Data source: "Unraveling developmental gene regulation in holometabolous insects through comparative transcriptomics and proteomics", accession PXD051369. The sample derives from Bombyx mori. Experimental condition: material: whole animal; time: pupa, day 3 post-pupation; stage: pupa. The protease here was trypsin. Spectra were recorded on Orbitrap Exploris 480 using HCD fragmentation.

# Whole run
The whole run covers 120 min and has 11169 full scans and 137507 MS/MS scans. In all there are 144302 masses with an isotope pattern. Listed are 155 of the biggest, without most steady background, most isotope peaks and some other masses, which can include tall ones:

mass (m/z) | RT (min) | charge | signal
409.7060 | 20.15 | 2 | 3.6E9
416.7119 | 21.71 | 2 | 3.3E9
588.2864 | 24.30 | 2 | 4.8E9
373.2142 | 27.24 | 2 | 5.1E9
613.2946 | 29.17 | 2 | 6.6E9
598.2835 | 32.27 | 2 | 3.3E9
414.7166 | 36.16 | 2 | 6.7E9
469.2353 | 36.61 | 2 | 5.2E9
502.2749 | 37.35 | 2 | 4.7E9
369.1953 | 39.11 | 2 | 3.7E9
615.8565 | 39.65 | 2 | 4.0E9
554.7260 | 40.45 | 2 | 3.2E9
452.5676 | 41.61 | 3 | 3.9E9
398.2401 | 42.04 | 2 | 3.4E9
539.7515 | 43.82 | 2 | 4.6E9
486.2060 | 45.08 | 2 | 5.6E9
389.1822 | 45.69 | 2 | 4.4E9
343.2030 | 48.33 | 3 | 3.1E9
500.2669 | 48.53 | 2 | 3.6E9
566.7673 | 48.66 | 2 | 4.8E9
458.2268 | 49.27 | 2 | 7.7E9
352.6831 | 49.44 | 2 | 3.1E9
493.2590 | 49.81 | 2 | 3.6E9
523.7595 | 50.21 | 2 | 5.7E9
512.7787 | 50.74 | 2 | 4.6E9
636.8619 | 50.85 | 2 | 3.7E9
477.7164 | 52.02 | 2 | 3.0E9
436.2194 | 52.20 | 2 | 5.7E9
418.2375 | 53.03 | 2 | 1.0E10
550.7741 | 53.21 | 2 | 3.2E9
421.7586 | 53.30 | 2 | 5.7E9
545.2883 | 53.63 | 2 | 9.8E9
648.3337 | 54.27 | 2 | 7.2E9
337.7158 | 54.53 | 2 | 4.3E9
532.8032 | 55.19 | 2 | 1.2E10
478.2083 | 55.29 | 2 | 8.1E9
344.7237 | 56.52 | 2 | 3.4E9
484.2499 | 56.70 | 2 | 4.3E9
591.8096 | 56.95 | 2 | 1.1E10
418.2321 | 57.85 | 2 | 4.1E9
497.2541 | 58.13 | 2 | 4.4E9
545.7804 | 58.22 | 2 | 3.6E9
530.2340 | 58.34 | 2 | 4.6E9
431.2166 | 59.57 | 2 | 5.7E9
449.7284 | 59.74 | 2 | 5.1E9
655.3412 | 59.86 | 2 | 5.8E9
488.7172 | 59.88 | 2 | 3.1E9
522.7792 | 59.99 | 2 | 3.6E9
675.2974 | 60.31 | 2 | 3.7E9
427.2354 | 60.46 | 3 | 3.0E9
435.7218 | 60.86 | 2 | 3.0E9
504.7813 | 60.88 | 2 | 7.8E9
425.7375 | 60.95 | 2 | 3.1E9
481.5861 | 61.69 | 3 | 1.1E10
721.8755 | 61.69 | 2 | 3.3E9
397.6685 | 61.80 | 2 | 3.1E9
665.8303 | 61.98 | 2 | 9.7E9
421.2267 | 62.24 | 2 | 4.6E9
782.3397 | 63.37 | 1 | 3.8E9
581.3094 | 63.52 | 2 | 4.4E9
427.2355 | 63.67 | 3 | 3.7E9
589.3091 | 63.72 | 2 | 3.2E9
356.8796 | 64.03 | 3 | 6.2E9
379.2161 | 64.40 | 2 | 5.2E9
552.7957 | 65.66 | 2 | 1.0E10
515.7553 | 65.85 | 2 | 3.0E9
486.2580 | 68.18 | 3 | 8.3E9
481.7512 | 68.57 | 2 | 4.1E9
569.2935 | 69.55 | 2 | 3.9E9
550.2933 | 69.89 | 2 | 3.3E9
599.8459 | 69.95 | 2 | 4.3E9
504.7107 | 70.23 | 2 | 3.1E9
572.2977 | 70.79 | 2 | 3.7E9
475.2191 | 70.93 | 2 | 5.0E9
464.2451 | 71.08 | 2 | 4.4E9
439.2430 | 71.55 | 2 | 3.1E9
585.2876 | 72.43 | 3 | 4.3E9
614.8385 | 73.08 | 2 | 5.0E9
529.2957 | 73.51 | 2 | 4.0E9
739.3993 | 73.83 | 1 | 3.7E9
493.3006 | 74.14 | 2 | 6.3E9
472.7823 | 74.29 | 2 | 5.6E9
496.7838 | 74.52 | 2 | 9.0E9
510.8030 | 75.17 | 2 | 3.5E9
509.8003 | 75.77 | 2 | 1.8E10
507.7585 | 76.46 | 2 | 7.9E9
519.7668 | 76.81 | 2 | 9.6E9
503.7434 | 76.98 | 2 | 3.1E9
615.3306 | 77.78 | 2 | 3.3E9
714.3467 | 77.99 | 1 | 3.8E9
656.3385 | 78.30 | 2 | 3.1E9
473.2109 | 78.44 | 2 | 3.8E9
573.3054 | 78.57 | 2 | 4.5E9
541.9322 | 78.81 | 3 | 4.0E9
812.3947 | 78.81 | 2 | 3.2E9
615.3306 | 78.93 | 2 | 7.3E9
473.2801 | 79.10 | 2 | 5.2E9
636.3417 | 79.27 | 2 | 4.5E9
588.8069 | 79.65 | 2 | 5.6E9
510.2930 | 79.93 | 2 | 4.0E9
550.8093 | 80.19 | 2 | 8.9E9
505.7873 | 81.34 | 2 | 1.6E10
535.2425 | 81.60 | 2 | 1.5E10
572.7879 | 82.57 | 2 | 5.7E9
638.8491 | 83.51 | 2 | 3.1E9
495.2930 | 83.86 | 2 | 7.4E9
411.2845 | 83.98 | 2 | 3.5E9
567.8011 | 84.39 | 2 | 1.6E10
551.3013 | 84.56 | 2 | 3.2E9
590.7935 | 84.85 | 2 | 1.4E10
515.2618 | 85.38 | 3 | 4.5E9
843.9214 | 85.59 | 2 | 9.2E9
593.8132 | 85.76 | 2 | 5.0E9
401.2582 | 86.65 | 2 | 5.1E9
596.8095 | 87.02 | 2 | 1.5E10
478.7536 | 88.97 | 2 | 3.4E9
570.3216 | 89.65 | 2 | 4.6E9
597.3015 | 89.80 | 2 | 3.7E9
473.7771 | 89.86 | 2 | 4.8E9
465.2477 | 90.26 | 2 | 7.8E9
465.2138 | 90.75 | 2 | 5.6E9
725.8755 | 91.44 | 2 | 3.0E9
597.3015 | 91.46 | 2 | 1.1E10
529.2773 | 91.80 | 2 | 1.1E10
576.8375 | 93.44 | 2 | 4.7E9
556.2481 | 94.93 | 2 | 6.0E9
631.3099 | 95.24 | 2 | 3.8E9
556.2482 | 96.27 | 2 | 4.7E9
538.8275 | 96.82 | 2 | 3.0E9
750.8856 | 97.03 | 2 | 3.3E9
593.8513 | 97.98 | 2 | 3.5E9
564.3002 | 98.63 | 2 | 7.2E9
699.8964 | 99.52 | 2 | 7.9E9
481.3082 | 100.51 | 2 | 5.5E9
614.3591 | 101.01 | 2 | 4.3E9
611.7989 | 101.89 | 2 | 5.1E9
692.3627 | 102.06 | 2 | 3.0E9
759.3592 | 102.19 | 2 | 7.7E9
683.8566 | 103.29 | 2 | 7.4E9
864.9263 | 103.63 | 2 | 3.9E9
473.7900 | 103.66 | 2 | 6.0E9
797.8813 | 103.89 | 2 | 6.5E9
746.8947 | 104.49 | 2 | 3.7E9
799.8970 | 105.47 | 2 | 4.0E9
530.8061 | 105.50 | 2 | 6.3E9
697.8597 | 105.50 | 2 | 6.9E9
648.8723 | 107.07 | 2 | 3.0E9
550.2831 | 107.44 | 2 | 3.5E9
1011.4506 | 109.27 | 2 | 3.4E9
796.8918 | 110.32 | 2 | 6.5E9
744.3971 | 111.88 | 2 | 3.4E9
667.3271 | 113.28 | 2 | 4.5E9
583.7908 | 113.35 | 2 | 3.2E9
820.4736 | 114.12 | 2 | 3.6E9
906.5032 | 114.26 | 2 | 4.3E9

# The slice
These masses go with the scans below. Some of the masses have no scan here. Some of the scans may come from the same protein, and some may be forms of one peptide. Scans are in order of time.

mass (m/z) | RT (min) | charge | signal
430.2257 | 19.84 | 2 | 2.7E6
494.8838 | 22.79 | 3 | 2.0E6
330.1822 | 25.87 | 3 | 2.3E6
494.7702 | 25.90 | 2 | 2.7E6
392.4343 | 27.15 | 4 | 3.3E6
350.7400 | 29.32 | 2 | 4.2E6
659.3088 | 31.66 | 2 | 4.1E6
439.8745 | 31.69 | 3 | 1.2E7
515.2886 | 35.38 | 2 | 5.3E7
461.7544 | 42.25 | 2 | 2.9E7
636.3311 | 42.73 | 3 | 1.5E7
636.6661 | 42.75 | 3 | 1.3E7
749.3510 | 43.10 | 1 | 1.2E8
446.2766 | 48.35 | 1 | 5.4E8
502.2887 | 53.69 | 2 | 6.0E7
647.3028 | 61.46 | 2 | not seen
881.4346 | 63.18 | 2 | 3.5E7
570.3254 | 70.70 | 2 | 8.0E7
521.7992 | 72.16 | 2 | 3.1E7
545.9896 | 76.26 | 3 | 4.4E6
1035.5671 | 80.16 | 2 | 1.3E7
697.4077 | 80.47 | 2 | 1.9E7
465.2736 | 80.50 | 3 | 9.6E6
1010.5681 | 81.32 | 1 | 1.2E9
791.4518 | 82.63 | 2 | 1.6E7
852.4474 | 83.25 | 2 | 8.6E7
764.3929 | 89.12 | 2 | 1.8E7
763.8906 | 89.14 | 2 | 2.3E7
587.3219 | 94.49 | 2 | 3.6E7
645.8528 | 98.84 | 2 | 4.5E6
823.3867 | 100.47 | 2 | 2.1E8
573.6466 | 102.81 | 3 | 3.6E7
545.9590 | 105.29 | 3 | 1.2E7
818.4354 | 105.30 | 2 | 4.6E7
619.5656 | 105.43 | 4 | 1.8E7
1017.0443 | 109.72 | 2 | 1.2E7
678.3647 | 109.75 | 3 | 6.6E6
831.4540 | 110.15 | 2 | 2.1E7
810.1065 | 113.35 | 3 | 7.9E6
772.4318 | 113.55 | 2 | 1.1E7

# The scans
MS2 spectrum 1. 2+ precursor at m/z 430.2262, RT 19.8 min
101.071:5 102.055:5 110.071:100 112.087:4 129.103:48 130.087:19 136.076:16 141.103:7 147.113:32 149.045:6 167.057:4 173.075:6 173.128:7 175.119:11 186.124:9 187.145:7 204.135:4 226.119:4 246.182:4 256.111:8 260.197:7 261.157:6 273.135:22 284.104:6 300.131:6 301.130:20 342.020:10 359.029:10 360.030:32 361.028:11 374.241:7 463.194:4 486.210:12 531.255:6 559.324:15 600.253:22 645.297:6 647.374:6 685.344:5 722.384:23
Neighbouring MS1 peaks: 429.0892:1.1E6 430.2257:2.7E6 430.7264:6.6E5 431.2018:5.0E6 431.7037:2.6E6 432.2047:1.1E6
Candidate peptides: {"HYGQNLK": 0.99}
Marked peaks: imm. Q at 101.071; imm. H at 110.071; y1-H2O+ at 129.103; y1-NH3+ at 130.087; imm. Y at 136.076; y1+ at 147.113; y2+ at 260.197; a2+ at 273.135; int. GQN at 300.131; b2+ at 301.130; y3+ at 374.241; int. YGQN at 463.194; b4+ at 486.210; y5+ at 559.324; b5+ at 600.253; y6+ at 722.384

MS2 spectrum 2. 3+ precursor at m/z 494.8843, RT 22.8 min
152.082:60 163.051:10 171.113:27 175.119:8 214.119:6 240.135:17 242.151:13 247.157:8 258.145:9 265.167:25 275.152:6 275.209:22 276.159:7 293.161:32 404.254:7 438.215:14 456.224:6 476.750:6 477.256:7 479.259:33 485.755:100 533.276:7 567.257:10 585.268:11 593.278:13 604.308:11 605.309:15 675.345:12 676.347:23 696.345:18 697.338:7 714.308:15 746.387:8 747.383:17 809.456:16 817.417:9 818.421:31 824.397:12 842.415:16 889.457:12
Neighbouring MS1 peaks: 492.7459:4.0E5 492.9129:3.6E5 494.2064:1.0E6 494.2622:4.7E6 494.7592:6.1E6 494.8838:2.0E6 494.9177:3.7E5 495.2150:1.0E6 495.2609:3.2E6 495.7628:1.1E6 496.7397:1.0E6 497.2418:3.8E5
Candidate peptides: {"TNHSSFSESTEEK": 0.60}
Marked peaks: y2-H2O+ at 258.145; y2+ at 276.159; y5+ at 593.278
Apparently also in the isolation window: VAAAAAETQR, charge 2, m/z 494.26; its peaks: b2+ at 171.113; y1+ at 175.119; b3+ at 242.151; y5+ at 604.308; y6+ at 675.345; y8+ at 817.417

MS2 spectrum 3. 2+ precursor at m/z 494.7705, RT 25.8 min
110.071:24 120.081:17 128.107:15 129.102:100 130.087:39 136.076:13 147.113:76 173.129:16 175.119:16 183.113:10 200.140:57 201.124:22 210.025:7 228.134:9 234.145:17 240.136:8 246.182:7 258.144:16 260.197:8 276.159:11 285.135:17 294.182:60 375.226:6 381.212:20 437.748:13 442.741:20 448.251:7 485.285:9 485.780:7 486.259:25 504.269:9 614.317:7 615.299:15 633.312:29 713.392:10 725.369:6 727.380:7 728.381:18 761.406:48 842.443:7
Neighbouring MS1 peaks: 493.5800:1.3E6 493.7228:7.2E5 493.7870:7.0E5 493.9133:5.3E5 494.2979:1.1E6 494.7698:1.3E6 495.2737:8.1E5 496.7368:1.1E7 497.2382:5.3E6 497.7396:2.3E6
Candidate peptides: {"NLKEEVEK": 0.99}
Marked peaks: y1-H2O+ at 129.102; y1-NH3+ at 130.087; y1+ at 147.113; a2+ at 200.140; b2+ at 228.134; y2-H2O+ at 258.144; y2+ at 276.159; y3+ at 375.226; y6++ at 381.212; y7++ at 437.748; prec-NH3++ at 486.259; y4+ at 504.269; b5+ at 614.317; y5-H2O+ at 615.299; y5+ at 633.312; b6+ at 713.392; y6+ at 761.406

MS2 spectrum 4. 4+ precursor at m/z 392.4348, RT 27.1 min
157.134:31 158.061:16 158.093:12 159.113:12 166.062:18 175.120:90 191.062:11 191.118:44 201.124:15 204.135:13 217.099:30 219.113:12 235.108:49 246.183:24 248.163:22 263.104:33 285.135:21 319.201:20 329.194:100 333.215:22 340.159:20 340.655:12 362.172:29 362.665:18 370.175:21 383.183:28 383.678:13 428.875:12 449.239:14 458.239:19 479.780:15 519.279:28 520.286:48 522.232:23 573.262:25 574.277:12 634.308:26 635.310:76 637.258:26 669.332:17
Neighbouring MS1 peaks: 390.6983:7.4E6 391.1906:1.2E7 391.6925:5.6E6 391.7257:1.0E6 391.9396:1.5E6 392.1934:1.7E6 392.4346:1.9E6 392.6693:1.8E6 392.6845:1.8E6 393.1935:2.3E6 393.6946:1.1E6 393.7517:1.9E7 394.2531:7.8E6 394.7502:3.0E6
Candidate peptides: {"AFHHNDDM[Oxidation]HISVK": 0.90}
Marked peaks: a2+ at 191.118; b2+ at 219.113; y2+ at 246.183; y3+ at 333.215

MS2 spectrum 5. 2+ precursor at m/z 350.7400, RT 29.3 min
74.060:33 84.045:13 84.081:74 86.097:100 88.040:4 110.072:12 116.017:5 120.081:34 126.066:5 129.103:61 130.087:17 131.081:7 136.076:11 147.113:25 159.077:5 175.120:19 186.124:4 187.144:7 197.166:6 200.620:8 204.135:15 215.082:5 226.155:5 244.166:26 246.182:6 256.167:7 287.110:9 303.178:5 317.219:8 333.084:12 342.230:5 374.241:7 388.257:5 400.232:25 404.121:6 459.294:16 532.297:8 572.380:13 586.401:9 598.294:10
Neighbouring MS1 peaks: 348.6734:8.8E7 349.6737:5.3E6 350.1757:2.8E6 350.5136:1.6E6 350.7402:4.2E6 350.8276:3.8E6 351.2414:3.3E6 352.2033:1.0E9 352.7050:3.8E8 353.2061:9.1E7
Candidate peptides: {"KLAALGK": 0.99}
Marked peaks: imm. K-NH3 at 84.081; imm. L/I at 86.097; y1-H2O+ at 129.103; y1-NH3+ at 130.087; y1+ at 147.113; y2-H2O+ at 186.124; y2+ at 204.135; int. LAA at 256.167; y3+ at 317.219; prec-NH3++ at 342.230; y4+ at 388.257; y5+ at 459.294; y6+ at 572.380

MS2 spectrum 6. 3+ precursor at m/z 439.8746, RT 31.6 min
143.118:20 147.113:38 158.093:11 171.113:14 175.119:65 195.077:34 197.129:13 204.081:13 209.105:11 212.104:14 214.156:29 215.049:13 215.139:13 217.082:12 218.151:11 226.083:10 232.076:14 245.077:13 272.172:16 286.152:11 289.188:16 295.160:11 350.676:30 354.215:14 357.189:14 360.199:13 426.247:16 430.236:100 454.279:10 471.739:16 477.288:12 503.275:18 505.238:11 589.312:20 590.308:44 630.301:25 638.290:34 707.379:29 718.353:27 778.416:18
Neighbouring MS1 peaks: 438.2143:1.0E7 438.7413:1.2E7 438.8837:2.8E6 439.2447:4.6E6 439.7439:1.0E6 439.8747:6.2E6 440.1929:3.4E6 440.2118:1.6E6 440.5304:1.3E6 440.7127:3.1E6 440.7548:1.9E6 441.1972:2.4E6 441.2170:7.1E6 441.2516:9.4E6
Candidate peptides: {"NQDEIEYHAAK": 0.99}
Marked peaks: y1+ at 147.113; y2+ at 218.151; b2-NH3+ at 226.083; y3+ at 289.188; y5++ at 295.160; y6-H2O++ at 350.676; y4+ at 426.247; y8-H2O++ at 471.739; y5+ at 589.312; y6+ at 718.353

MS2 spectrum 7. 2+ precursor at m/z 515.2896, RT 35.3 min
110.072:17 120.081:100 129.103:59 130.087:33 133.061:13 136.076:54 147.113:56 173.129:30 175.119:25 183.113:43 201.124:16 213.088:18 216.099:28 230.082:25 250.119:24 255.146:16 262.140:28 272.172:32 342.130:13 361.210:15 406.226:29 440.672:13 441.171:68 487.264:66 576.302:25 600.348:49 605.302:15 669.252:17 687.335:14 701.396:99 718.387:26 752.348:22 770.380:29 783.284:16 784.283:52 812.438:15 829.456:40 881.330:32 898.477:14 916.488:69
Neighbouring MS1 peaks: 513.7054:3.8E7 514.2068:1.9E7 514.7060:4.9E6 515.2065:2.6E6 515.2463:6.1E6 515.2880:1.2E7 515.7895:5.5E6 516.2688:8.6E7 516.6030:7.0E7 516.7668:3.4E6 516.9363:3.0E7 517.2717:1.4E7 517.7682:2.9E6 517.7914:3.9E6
Candidate peptides: {"ISQTLSQPR": 0.99}
Marked peaks: a2+ at 173.129; y1+ at 175.119; b2-H2O+ at 183.113; b2+ at 201.124; y2-NH3+ at 255.146; y2+ at 272.172; y7-H2O++ at 406.226; y4+ at 487.264; y5+ at 600.348; y6+ at 701.396; y7+ at 829.456; y8-H2O+ at 898.477; y8+ at 916.488

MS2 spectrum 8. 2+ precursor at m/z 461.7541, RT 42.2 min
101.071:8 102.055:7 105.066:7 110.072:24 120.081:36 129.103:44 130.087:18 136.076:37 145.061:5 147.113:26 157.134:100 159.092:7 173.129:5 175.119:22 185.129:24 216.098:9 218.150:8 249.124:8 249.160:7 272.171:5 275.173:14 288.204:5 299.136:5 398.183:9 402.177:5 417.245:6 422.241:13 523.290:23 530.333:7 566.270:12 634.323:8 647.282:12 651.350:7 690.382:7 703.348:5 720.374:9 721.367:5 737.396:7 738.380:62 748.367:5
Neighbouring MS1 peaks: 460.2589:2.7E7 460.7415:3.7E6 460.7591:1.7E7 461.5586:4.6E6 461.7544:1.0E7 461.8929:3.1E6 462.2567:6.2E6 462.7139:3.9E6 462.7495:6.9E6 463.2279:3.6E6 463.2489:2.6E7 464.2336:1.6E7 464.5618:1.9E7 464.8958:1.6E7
Candidate peptides: {"ALSQTFGAK": 0.99}
Marked peaks: imm. Q at 101.071; imm. F at 120.081; y1-H2O+ at 129.103; y1-NH3+ at 130.087; y1+ at 147.113; a2+ at 157.134; b2+ at 185.129; int. SQ at 216.098; y2+ at 218.150; int. TF at 249.124; y3+ at 275.173; y4+ at 422.241; y5+ at 523.290; y6-NH3+ at 634.323; y6+ at 651.350; y7-H2O+ at 720.374; y7+ at 738.380

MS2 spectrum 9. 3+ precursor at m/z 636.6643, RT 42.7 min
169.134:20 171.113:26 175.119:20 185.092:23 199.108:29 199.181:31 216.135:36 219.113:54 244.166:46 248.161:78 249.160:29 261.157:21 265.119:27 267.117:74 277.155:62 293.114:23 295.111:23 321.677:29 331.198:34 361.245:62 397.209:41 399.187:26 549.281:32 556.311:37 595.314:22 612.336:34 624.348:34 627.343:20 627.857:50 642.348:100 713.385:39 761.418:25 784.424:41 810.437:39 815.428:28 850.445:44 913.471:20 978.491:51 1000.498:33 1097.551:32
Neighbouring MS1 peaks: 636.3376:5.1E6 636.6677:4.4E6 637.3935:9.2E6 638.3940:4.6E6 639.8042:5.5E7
Candidate peptides: {"SKPVAEPTPSEAAPTEAPK picked at isotope +1": 0.99}
Marked peaks: b2-NH3+ at 199.108; b2+ at 216.135; y2+ at 244.166; y6++ at 321.677; b8-NH3++ at 397.209; int. AEPT at 399.187; y11++ at 549.281; b6-NH3+ at 595.314; b6+ at 612.336; y6+ at 642.348; y7+ at 713.385; y8+ at 784.424; b8+ at 810.437; y9+ at 913.471; y10+ at 1000.498; y11+ at 1097.551

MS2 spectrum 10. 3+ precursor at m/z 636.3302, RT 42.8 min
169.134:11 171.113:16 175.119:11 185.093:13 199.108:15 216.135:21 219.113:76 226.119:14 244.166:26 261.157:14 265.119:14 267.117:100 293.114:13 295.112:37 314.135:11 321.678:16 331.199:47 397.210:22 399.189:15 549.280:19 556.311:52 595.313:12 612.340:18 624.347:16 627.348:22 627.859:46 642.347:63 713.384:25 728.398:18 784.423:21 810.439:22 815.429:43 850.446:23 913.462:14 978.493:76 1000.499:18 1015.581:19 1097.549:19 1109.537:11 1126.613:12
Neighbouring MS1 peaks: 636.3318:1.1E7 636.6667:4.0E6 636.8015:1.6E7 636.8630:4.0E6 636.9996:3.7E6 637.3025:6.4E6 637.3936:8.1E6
Candidate peptides: {"SKPVAEPTPSEAAPTEAPK": 0.99}
Marked peaks: b2-NH3+ at 199.108; b2+ at 216.135; y2+ at 244.166; int. PSE at 314.135; y6++ at 321.678; b8-NH3++ at 397.210; int. AEPT at 399.189; y11++ at 549.280; b6-NH3+ at 595.313; b6+ at 612.340; y6+ at 642.347; y7+ at 713.384; y8+ at 784.423; b8+ at 810.439; y9+ at 913.462; y10+ at 1000.499; y11+ at 1097.549

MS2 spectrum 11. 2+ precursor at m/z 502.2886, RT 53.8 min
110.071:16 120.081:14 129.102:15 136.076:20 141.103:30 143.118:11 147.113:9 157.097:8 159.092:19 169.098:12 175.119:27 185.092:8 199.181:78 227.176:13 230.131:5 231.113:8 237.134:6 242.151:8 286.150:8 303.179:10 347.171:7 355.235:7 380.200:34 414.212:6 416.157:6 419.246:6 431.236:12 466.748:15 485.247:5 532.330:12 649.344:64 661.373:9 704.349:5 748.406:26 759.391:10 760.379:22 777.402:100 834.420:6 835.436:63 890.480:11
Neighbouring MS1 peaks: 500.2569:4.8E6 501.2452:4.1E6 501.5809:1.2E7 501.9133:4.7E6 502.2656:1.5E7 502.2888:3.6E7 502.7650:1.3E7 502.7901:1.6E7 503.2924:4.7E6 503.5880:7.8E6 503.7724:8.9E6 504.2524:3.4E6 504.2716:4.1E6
Candidate peptides: {"LIQFAQQR": 0.99}
Marked peaks: imm. F at 120.081; y1+ at 175.119; a2+ at 199.181; b2+ at 227.176; int. IQ at 242.151; y2-NH3+ at 286.150; y2+ at 303.179; int. QFA at 347.171; b3+ at 355.235; y3-NH3+ at 414.212; y3+ at 431.236; y4-NH3+ at 485.247; y5+ at 649.344; y6-NH3+ at 760.379; y6+ at 777.402; y7+ at 890.480

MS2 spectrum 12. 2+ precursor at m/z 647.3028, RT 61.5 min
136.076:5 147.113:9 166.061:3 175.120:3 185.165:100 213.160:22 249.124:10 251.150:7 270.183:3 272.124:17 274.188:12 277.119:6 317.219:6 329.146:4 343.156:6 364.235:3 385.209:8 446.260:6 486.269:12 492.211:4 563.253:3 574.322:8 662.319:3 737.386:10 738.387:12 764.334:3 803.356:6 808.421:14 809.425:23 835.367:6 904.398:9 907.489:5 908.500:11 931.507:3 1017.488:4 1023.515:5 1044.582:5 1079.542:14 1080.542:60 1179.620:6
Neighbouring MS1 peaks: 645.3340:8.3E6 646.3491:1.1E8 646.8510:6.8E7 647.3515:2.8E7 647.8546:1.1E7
Candidate peptides: {"EFLTSDDPDVR": 0.90}
Marked peaks: y1+ at 175.120; a2+ at 249.124; y2+ at 274.188; b2+ at 277.119; y4+ at 486.269; y7+ at 803.356; y8+ at 904.398; y9+ at 1017.488
Apparently also in the isolation window: LVGDVAYQEAVK, charge 2, m/z 646.35; its peaks: y1+ at 147.113; b2+ at 213.160; b3+ at 270.183; y3+ at 317.219; b4+ at 385.209; y4+ at 446.260; y5+ at 574.322; y6+ at 737.386; y7+ at 808.421; y8+ at 907.489; y10+ at 1079.542

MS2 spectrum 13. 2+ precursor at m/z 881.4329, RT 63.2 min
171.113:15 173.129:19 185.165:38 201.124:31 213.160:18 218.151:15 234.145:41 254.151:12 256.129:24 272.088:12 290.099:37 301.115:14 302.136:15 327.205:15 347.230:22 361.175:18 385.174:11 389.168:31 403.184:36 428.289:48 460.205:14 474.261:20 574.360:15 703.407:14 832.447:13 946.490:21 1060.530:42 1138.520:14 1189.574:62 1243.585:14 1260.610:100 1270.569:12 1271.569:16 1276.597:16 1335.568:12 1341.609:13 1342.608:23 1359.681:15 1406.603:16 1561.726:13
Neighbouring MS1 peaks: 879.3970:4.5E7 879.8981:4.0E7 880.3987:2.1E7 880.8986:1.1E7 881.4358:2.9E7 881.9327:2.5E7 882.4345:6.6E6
Candidate peptides: {"ISSDVAENNEENLLSK": 0.99}
Marked peaks: int. VA at 171.113; a2+ at 173.129; b2+ at 201.124; y2+ at 234.145; int. SSD-H2O at 272.088; int. SSD at 290.099; int. SDV at 302.136; y3+ at 347.230; b4-H2O+ at 385.174; int. SSDV at 389.168; b4+ at 403.184; y5+ at 574.360; y6+ at 703.407; y7+ at 832.447; y8+ at 946.490; y9+ at 1060.530; y10+ at 1189.574; y11-NH3+ at 1243.585; y11+ at 1260.610; y12+ at 1359.681; y14+ at 1561.726

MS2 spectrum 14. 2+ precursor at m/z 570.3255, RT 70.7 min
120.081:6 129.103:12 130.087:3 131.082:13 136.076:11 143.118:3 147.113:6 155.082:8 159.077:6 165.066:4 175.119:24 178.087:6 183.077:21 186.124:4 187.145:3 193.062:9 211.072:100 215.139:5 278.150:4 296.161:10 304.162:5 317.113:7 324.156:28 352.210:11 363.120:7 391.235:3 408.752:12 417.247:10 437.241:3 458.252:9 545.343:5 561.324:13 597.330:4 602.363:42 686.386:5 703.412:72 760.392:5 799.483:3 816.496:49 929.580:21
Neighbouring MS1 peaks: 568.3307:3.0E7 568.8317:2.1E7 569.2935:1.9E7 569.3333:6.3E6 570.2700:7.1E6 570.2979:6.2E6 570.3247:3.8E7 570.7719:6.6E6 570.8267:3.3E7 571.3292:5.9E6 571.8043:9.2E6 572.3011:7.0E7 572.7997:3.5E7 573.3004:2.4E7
Candidate peptides: no confident match

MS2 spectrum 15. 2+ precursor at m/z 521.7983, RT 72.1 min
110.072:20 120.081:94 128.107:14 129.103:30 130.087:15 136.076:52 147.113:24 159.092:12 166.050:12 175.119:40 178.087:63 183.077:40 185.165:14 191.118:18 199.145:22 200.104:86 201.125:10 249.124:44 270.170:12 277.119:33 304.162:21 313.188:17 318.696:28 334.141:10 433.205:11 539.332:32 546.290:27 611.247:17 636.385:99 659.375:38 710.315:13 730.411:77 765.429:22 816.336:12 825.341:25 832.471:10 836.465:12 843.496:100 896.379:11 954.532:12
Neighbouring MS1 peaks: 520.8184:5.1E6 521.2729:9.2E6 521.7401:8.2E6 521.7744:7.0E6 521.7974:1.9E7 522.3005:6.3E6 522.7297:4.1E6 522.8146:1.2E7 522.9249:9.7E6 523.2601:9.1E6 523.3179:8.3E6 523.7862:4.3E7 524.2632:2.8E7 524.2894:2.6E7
Candidate peptides: {"AQLALLEER": 0.99}
Marked peaks: y1+ at 175.119; b2-NH3+ at 183.077; b2+ at 200.104; y2+ at 304.162; b3+ at 313.188; y3+ at 433.205; y4+ at 546.290; y5+ at 659.375; y6+ at 730.411; y7+ at 843.496; y8-NH3+ at 954.532

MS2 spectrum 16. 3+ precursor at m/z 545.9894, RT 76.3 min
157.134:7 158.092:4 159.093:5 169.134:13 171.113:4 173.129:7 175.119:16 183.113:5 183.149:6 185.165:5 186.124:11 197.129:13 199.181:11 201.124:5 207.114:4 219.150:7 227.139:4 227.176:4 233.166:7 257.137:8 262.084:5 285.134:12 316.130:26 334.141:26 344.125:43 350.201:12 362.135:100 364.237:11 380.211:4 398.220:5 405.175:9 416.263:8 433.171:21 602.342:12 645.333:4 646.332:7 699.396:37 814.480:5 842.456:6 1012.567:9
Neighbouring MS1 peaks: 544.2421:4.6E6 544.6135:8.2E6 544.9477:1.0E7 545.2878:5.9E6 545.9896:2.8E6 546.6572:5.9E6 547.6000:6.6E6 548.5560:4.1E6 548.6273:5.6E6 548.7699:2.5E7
Candidate peptides: {"IIHFIGAGKPWLQR": 0.99}
Marked peaks: y1-NH3+ at 158.092; imm. W at 159.093; y1+ at 175.119; a2+ at 199.181; b2+ at 227.176; y5++ at 350.201; b3+ at 364.237; int. IHF at 398.220; y3+ at 416.263; y4+ at 602.342; y5+ at 699.396; y9+ at 1012.567

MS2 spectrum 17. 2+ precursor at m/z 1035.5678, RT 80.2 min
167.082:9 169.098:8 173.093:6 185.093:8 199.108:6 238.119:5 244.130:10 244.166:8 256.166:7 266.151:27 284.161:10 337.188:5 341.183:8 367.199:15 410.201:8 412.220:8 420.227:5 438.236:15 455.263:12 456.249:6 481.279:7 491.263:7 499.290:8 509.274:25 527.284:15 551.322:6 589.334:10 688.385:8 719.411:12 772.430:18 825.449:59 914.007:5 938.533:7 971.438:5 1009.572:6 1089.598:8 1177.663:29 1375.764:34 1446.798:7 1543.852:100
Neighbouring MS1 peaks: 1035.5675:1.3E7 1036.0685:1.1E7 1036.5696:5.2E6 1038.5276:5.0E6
Candidate peptides: {"TAAPSVPAPTPAAIPTTAPNPK": 0.99}
Marked peaks: int. PS-H2O at 167.082; int. AP at 169.098; b2+ at 173.093; int. PS at 185.093; int. PT at 199.108; b3+ at 244.130; y2+ at 244.166; int. AAI at 256.166; int. PAP at 266.151; int. PSV at 284.161; b4+ at 341.183; int. PAPT at 367.199; b5-H2O+ at 410.201; y4-NH3+ at 438.236; y4+ at 455.263; a6+ at 499.290; b6-H2O+ at 509.274; b6+ at 527.284; int. PTPAAI at 551.322; y12++ at 589.334; y14++ at 688.385; y16++ at 772.430; y8+ at 825.449; y19++ at 914.007; y9+ at 938.533; y10+ at 1009.572; y12+ at 1177.663; y14+ at 1375.764; y15+ at 1446.798; y16+ at 1543.852

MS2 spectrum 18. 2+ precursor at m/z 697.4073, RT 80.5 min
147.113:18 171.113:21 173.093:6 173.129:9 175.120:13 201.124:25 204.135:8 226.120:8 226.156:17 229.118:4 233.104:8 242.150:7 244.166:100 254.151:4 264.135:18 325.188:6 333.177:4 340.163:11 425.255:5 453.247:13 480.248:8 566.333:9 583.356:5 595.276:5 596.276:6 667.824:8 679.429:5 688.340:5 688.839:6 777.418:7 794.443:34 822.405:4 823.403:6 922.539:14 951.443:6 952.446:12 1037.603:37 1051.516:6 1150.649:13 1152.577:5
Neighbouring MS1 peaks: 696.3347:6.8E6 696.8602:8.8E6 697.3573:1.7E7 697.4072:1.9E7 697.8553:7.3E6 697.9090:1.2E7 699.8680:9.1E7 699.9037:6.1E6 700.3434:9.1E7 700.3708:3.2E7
Candidate peptides: {"DIKPQNLLLDPK": 0.90}
Marked peaks: y1+ at 147.113; a2+ at 201.124; int. PQ at 226.120; y2-H2O+ at 226.156; b2+ at 229.118; y2+ at 244.166; int. PQN at 340.163; int. PQNL at 453.247; int. PQNLL at 566.333; y10++ at 583.356; b8+ at 922.539; y9+ at 1037.603; b10+ at 1150.649

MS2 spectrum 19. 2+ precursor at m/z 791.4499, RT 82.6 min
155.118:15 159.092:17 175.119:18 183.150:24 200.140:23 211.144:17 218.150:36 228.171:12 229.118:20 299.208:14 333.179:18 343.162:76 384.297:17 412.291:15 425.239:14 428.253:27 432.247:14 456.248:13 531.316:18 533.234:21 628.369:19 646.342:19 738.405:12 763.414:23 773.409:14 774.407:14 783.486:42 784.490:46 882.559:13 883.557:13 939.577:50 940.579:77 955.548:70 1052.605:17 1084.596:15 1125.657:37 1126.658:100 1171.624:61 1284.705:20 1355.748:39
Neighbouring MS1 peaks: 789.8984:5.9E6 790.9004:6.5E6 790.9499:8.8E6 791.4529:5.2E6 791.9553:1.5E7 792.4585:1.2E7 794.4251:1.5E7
Candidate peptides: unassigned
Some peaks fit a peptide that may have been co-isolated: LDNIWGVGGGIRPVK, charge 2, m/z 790.95; its peaks: b2+ at 229.118; b3+ at 343.162; b4+ at 456.248; y8+ at 783.486; y10+ at 939.577; y11+ at 1125.657

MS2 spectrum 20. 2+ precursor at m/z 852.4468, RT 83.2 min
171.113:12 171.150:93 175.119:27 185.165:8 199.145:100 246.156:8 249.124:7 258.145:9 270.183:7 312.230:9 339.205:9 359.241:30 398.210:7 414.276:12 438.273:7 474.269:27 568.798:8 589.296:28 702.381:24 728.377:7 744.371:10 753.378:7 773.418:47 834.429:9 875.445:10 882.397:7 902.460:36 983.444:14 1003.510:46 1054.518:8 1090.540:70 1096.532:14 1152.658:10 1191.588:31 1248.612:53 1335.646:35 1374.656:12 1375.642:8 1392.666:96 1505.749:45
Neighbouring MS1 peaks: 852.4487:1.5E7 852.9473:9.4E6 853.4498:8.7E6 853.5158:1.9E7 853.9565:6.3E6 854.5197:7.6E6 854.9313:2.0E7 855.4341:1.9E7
Candidate peptides: {"VVLGSGTSTEAIDDLAR": 0.99}
Marked peaks: int. LG at 171.113; a2+ at 171.150; y1+ at 175.119; b2+ at 199.145; y2+ at 246.156; int. LGS at 258.145; int. VLG at 270.183; b3+ at 312.230; y3+ at 359.241; b5-H2O+ at 438.273; y4+ at 474.269; y5+ at 589.296; y6+ at 702.381; y15-H2O++ at 744.371; y15++ at 753.378; y7+ at 773.418; y8+ at 902.460; y9+ at 1003.510; y10+ at 1090.540; y11+ at 1191.588; y12+ at 1248.612; y13+ at 1335.646; y14-H2O+ at 1374.656; y14-NH3+ at 1375.642; y14+ at 1392.666; y15+ at 1505.749

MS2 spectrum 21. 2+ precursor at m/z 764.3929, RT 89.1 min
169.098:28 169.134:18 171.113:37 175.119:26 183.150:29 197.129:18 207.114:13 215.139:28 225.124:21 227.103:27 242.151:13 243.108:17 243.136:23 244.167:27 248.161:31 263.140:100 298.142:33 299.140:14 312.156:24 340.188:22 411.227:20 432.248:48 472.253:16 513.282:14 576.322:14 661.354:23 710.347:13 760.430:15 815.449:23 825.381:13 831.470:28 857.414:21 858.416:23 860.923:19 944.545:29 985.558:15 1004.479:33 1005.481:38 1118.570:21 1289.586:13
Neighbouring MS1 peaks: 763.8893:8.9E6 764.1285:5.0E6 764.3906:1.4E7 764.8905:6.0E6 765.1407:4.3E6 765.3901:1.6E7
Candidate peptides: {"APELIFGATDYTTK picked at isotope +1": 0.30}
Marked peaks: b2+ at 169.098; y2+ at 248.161; b3+ at 298.142; b4+ at 411.227; y6-H2O+ at 710.347

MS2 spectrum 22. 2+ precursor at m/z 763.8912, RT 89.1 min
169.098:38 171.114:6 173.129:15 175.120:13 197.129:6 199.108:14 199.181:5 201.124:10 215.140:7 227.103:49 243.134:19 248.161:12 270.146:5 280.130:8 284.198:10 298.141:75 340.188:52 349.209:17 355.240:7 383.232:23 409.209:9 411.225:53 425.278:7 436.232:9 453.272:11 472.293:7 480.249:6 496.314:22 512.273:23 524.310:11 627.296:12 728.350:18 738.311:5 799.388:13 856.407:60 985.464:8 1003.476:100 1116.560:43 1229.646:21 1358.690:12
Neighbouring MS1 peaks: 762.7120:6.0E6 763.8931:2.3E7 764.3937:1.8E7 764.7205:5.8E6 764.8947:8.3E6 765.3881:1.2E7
Candidate peptides: {"APELIFGATDYTTK": 0.99}
Marked peaks: b2+ at 169.098; int. PE-CO at 199.108; int. EL-CO at 215.140; int. PE at 227.103; int. EL at 243.134; y2+ at 248.161; a3+ at 270.146; b3-H2O+ at 280.130; b3+ at 298.141; int. PEL at 340.188; y3+ at 349.209; a4+ at 383.232; b4+ at 411.225; int. PELI at 453.272; a5+ at 496.314; y4+ at 512.273; b5+ at 524.310; y5+ at 627.296; y6+ at 728.350; y7+ at 799.388; y8+ at 856.407; y9-H2O+ at 985.464; y9+ at 1003.476; y10+ at 1116.560; y11+ at 1229.646; y12+ at 1358.690

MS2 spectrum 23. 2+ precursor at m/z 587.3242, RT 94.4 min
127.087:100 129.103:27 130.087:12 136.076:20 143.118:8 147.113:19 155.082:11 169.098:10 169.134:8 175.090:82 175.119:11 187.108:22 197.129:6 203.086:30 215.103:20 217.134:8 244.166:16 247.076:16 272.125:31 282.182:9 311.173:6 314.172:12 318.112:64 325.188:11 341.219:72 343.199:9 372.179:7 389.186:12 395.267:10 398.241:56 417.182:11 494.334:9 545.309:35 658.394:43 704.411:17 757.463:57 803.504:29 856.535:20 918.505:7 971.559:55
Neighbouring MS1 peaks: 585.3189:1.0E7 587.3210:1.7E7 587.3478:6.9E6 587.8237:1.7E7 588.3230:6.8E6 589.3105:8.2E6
Candidate peptides: {"AMDVVLFGPPK": 0.99}
Marked peaks: int. GP-CO at 127.087; y1-H2O+ at 129.103; y1-NH3+ at 130.087; y1+ at 147.113; int. GP at 155.082; a2+ at 175.090; int. DV-CO at 187.108; b2+ at 203.086; int. DV at 215.103; y2+ at 244.166; int. MD at 247.076; int. DVV at 314.172; b3+ at 318.112; y3+ at 341.219; a4+ at 389.186; y4+ at 398.241; b4+ at 417.182; y5+ at 545.309; y6+ at 658.394; y7+ at 757.463; y8+ at 856.535; y9+ at 971.559

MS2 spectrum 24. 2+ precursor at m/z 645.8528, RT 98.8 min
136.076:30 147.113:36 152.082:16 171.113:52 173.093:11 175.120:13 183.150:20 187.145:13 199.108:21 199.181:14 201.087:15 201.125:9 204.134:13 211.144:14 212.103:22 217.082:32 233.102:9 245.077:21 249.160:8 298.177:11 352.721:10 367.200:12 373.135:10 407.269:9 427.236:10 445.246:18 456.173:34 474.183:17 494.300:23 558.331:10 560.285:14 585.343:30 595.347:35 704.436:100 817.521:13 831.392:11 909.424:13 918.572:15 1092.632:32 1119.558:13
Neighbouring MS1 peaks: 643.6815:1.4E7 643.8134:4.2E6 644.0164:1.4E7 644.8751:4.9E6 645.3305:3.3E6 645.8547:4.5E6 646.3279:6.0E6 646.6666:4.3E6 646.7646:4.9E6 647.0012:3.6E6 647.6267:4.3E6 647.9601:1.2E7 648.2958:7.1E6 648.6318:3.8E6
Candidate peptides: {"DEQTIPISFIK": 0.99}
Marked peaks: y1+ at 147.113; a2+ at 217.082; b2+ at 245.077; int. PIS at 298.177; y6++ at 352.721; b3+ at 373.135; y3+ at 407.269; int. PISF at 445.246; b4-H2O+ at 456.173; b4+ at 474.183; y4+ at 494.300; int. PISFI at 558.331; y6+ at 704.436; y7+ at 817.521; y8+ at 918.572

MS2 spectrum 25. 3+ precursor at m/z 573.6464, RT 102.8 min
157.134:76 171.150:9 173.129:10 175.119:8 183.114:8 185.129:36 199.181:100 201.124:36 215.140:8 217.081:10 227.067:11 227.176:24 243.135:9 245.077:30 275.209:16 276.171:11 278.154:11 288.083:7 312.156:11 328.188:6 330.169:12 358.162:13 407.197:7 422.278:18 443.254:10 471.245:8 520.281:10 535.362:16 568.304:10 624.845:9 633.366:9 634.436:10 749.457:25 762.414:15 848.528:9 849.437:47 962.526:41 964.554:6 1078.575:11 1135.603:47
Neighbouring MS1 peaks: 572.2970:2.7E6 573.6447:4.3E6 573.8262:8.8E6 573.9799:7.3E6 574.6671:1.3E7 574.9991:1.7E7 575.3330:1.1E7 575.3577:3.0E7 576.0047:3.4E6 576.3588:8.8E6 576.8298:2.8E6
Candidate peptides: {"LIEDIGDDVDVLFKK": 0.99}
Marked peaks: a2+ at 199.181; b2+ at 227.176; y2+ at 275.209; int. GDD at 288.083; int. DVL at 328.188; int. IED at 358.162; y3+ at 422.278; a4+ at 443.254; b4+ at 471.245; y4+ at 535.362; y10++ at 568.304; y11++ at 624.845; y5+ at 634.436; y6+ at 749.457; y7+ at 848.528; y9+ at 1078.575; y10+ at 1135.603
Apparently also in the isolation window: AIISEILEMK, charge 2, m/z 573.83; its peaks: b2+ at 185.129; y2+ at 278.154; y3+ at 407.197; y4+ at 520.281; y5+ at 633.366; y6+ at 762.414; y7+ at 849.437; y8+ at 962.526

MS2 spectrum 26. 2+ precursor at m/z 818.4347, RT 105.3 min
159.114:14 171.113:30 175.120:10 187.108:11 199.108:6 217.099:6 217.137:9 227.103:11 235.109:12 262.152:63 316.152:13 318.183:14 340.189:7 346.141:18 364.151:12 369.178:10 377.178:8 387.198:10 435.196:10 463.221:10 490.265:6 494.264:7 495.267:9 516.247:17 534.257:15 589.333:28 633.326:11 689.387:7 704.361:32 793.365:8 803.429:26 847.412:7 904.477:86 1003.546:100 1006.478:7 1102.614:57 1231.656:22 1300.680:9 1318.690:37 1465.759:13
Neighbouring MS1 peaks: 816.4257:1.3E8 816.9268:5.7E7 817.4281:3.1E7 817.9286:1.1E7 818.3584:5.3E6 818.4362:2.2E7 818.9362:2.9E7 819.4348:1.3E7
Candidate peptides: {"AVFSEVVTVDVLDSR": 0.99}
Marked peaks: b2+ at 171.113; y1+ at 175.120; int. FS-H2O at 217.099; int. FS at 235.109; y2+ at 262.152; int. SEV at 316.152; b3+ at 318.183; int. FSE-H2O at 346.141; int. FSE at 364.151; y3+ at 377.178; int. VFSE at 463.221; y4+ at 490.265; b5-H2O+ at 516.247; b5+ at 534.257; y5+ at 589.333; b6+ at 633.326; y6+ at 704.361; y7+ at 803.429; y8+ at 904.477; y9+ at 1003.546; y10+ at 1102.614; y11+ at 1231.656; y12-H2O+ at 1300.680; y12+ at 1318.690; y13+ at 1465.759

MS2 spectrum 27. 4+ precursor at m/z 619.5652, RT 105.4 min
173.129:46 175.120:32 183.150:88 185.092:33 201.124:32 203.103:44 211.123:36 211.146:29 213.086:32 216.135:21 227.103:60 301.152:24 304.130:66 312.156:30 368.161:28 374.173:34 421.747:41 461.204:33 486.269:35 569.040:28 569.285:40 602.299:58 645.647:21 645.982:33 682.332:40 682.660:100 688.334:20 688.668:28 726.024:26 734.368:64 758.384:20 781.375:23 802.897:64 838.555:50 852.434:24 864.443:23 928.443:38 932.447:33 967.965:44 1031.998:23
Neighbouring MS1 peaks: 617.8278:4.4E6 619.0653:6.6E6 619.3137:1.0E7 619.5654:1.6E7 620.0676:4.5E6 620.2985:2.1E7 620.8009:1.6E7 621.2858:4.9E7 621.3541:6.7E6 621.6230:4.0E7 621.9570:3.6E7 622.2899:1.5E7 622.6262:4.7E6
Candidate peptides: {"LSPLQAC[Carbamidomethyl]VHSFFDELREPTAR picked at isotope +2": 0.99}
Marked peaks: a2+ at 173.129; y1+ at 175.120; b2+ at 201.124; y7++ at 421.747; y8++ at 486.269; y19++++ at 569.040; y19++++ iso1 at 569.285; y16+++ at 645.647; y16+++ iso1 at 645.982; y11-NH3++ at 682.332; y17+++ at 688.334; y17+++ iso1 at 688.668; y18+++ at 726.024; y12++ at 734.368; y19+++ at 758.384; y13++ at 802.897; y14++ at 852.434; y15++ at 932.447; y16++ at 967.965; y17++ at 1031.998

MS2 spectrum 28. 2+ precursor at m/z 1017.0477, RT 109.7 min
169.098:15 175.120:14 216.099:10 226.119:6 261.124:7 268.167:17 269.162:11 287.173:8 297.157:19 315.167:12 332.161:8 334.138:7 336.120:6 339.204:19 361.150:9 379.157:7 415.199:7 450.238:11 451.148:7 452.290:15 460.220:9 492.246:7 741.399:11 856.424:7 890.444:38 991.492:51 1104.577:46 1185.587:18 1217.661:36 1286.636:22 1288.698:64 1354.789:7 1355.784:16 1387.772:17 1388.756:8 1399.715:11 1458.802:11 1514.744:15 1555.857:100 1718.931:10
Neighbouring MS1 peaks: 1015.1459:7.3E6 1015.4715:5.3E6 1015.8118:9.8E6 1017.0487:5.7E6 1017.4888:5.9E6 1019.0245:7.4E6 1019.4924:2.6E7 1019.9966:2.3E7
Candidate peptides: {"AGSVYPAVALITPTVSEAMR": 0.90}
Marked peaks: int. PA at 169.098; y1+ at 175.120; b3+ at 216.099; int. YP at 261.124; int. PAV at 268.167; a4+ at 287.173; b4-H2O+ at 297.157; b4+ at 315.167; int. YPA at 332.161; int. PAVA at 339.204; int. PAVAL at 452.290; b5-H2O+ at 460.220; y8+ at 890.444; y9+ at 991.492; y10+ at 1104.577; y11+ at 1217.661; y12+ at 1288.698; y13+ at 1387.772; y14+ at 1458.802; y15+ at 1555.857; y16+ at 1718.931

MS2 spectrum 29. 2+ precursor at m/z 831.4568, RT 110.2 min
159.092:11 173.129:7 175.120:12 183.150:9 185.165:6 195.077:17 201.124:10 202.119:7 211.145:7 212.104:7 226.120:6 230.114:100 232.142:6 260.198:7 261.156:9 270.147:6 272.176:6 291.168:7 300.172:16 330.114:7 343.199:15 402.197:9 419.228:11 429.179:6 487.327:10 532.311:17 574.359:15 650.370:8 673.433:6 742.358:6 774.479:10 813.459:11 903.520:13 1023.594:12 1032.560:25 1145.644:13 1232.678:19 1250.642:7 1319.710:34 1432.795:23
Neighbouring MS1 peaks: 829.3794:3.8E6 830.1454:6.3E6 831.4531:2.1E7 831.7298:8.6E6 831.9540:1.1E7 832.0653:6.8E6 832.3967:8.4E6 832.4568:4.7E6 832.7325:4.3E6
Candidate peptides: {"TQLSSLEETVSNIIK": 0.99}
Marked peaks: int. LS-CO at 173.129; int. LS at 201.124; a2+ at 202.119; b2-H2O+ at 212.104; b2+ at 230.114; y2+ at 260.198; b3+ at 343.199; int. TVSN at 402.197; y4+ at 487.327; y5+ at 574.359; y6+ at 673.433; b7-NH3+ at 742.358; y7+ at 774.479; y8+ at 903.520; y9+ at 1032.560; y10+ at 1145.644; y11+ at 1232.678; y12+ at 1319.710; y13+ at 1432.795

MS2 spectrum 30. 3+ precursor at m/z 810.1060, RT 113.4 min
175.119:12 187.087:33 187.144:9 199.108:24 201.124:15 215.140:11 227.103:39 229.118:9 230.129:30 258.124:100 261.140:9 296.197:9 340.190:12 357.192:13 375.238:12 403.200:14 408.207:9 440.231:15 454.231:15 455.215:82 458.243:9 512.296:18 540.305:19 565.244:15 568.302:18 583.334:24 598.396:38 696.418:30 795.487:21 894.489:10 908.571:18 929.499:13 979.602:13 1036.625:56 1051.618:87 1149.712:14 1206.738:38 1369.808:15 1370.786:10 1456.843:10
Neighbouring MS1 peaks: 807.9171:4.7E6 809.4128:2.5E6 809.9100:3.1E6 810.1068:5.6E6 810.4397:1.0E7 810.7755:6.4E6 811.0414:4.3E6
Candidate peptides: {"AWVTLATNDSYGLGALVLAHSLR": 0.99}
Marked peaks: y1+ at 175.119; int. TL-CO at 187.144; int. VT at 201.124; int. TL at 215.140; a2+ at 230.129; b2+ at 258.124; b3+ at 357.192; y3+ at 375.238; b4-H2O+ at 440.231; b4+ at 458.243; y4+ at 512.296; y5+ at 583.334; y6+ at 696.418; y7+ at 795.487; y8+ at 908.571; y18++ at 929.499; y9+ at 979.602; y10+ at 1036.625; y11+ at 1149.712; y12+ at 1206.738; y13+ at 1369.808; y14+ at 1456.843

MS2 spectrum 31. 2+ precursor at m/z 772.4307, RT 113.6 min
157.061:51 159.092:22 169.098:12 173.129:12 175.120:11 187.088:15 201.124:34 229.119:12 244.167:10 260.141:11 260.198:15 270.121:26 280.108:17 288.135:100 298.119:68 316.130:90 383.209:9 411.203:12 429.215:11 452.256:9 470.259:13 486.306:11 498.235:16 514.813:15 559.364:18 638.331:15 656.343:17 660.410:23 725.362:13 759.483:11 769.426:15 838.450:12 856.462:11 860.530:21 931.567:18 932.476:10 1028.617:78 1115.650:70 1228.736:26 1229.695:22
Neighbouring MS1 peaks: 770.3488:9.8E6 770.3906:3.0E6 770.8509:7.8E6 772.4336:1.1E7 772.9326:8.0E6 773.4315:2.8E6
Candidate peptides: {"EWISPATVTWIIK": 0.99}
Marked peaks: imm. W at 159.092; int. PA at 169.098; int. IS-CO at 173.129; int. IS at 201.124; y2+ at 260.198; a2+ at 288.135; b2-H2O+ at 298.119; b2+ at 316.130; b3-H2O+ at 411.203; b3+ at 429.215; b4-H2O+ at 498.235; y9++ at 514.813; y4+ at 559.364; int. PATVTW at 656.343; y5+ at 660.410; y6+ at 759.483; y7+ at 860.530; y8+ at 931.567; y9+ at 1028.617; y10+ at 1115.650; y11+ at 1228.736

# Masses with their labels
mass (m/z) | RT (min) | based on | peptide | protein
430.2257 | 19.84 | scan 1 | HYGQNLK | glycogenin glucosyltransferase (A0A8R2QV66)
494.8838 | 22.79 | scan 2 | TNHSSFSESTEEK (uncertain) | UBX domain-containing protein 1 (A0A8R2AV76), if the peptide is right
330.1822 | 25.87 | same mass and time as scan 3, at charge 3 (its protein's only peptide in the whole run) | NLKEEVEK | WH2 domain-containing protein (A0A8R2M1T9) (rests on one peptide)
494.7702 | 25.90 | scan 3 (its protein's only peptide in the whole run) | NLKEEVEK | WH2 domain-containing protein (A0A8R2M1T9) (rests on one peptide)
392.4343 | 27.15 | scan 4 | AFHHNDDM[Oxidation]HISVK | SAM domain-containing protein (A0A8R2C9F4)
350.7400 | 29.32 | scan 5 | KLAALGK | UBX domain-containing protein 1 (A0A8R2AV76)
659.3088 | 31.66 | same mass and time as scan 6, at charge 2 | NQDEIEYHAAK | UBX domain-containing protein 1 (A0A8R2AV76)
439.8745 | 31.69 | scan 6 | NQDEIEYHAAK | UBX domain-containing protein 1 (A0A8R2AV76)
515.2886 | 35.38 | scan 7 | ISQTLSQPR | glycogenin glucosyltransferase (A0A8R2QV66)
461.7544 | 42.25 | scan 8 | ALSQTFGAK | UBX domain-containing protein 1 (A0A8R2AV76)
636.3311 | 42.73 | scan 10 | SKPVAEPTPSEAAPTEAPK | glycogenin glucosyltransferase (A0A8R2QV66)
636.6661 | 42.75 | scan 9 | SKPVAEPTPSEAAPTEAPK picked at isotope +1 | glycogenin glucosyltransferase (A0A8R2QV66)
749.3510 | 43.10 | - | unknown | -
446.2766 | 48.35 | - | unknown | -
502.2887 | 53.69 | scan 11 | LIQFAQQR | glycogenin glucosyltransferase (A0A8R2QV66)
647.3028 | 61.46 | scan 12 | EFLTSDDPDVR | Carboxypeptidase (H9BVM4)
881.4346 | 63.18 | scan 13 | ISSDVAENNEENLLSK | DUF4774 domain-containing protein (A0A8R2G8M1)
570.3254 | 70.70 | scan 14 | unknown | -
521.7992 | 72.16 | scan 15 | AQLALLEER | UBX domain-containing protein 1 (A0A8R2AV76)
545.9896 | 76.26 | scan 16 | IIHFIGAGKPWLQR | glycogenin glucosyltransferase (A0A8R2QV66)
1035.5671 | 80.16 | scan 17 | TAAPSVPAPTPAAIPTTAPNPK | UBX domain-containing protein 1 (A0A8R2AV76)
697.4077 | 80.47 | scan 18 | DIKPQNLLLDPK | Protein kinase domain-containing protein (A0A8R2M3F5)
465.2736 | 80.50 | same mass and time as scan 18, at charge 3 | DIKPQNLLLDPK | Protein kinase domain-containing protein (A0A8R2M3F5)
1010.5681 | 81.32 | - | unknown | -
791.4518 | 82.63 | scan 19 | unknown | -
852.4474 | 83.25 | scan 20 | VVLGSGTSTEAIDDLAR | glycogenin glucosyltransferase (A0A8R2QV66)
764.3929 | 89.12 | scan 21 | APELIFGATDYTTK picked at isotope +1 (only a guess) | Protein kinase domain-containing protein (A0A8R2M3F5), if the peptide is right
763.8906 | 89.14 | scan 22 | APELIFGATDYTTK | Protein kinase domain-containing protein (A0A8R2M3F5)
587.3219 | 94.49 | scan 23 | AMDVVLFGPPK | SAM domain-containing protein (A0A8R2C9F4)
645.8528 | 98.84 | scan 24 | DEQTIPISFIK | Protein kinase domain-containing protein (A0A8R2M3F5)
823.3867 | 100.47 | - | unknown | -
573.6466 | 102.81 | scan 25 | LIEDIGDDVDVLFKK | DUF4774 domain-containing protein (A0A8R2G8M1)
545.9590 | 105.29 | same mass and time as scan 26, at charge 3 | AVFSEVVTVDVLDSR | glycogenin glucosyltransferase (A0A8R2QV66)
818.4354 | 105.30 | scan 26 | AVFSEVVTVDVLDSR | glycogenin glucosyltransferase (A0A8R2QV66)
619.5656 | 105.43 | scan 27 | LSPLQAC[Carbamidomethyl]VHSFFDELREPTAR picked at isotope +2 | Protein kinase domain-containing protein (A0A8R2M3F5)
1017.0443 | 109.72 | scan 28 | AGSVYPAVALITPTVSEAMR | glycogenin glucosyltransferase (A0A8R2QV66)
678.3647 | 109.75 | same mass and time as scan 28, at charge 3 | AGSVYPAVALITPTVSEAMR | glycogenin glucosyltransferase (A0A8R2QV66)
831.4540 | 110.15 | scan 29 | TQLSSLEETVSNIIK | DUF4774 domain-containing protein (A0A8R2G8M1)
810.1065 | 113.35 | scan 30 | AWVTLATNDSYGLGALVLAHSLR | glycogenin glucosyltransferase (A0A8R2QV66)
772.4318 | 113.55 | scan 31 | EWISPATVTWIIK | Carboxypeptidase (H9BVM4)

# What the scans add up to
- Scans 1, 7, 9, 10, 11, 16, 20, 26, 28 and 30: 9 peptides of glycogenin glucosyltransferase (A0A8R2QV66). These scans cover residues 5-27, 29-48, 53-67, 149-156, 203-223, 693-709, 733-741 and 1223-1241 of its 1274 residues.
- Scans 4 and 23: 2 peptides of SAM domain-containing protein (100188967, A0A8R2C9F4). These scans cover residues 118-130 and 206-216 of its 695 residues.
- Scans 5, 6, 8, 15 and 17: 5 peptides of UBX domain-containing protein 1 (A0A8R2AV76). These scans cover residues 94-104, 127-135, 210-238 and 255-263 of its 325 residues. Scan 2 may belong here too.
- Scans 12 and 31: 2 peptides of Carboxypeptidase (105842990, H9BVM4). These scans cover residues 182-205 of its 458 residues.
- Scans 13, 25 and 29: 3 peptides of DUF4774 domain-containing protein (100327241, A0A8R2G8M1). These scans cover residues 576-591 and 630-659 of its 766 residues.
- Scans 18, 22, 24 and 27: 4 peptides of Protein kinase domain-containing protein (A0A8R2M3F5). These scans cover residues 184-194, 216-227, 259-272 and 370-390 of its 453 residues. Scan 21 may belong here too.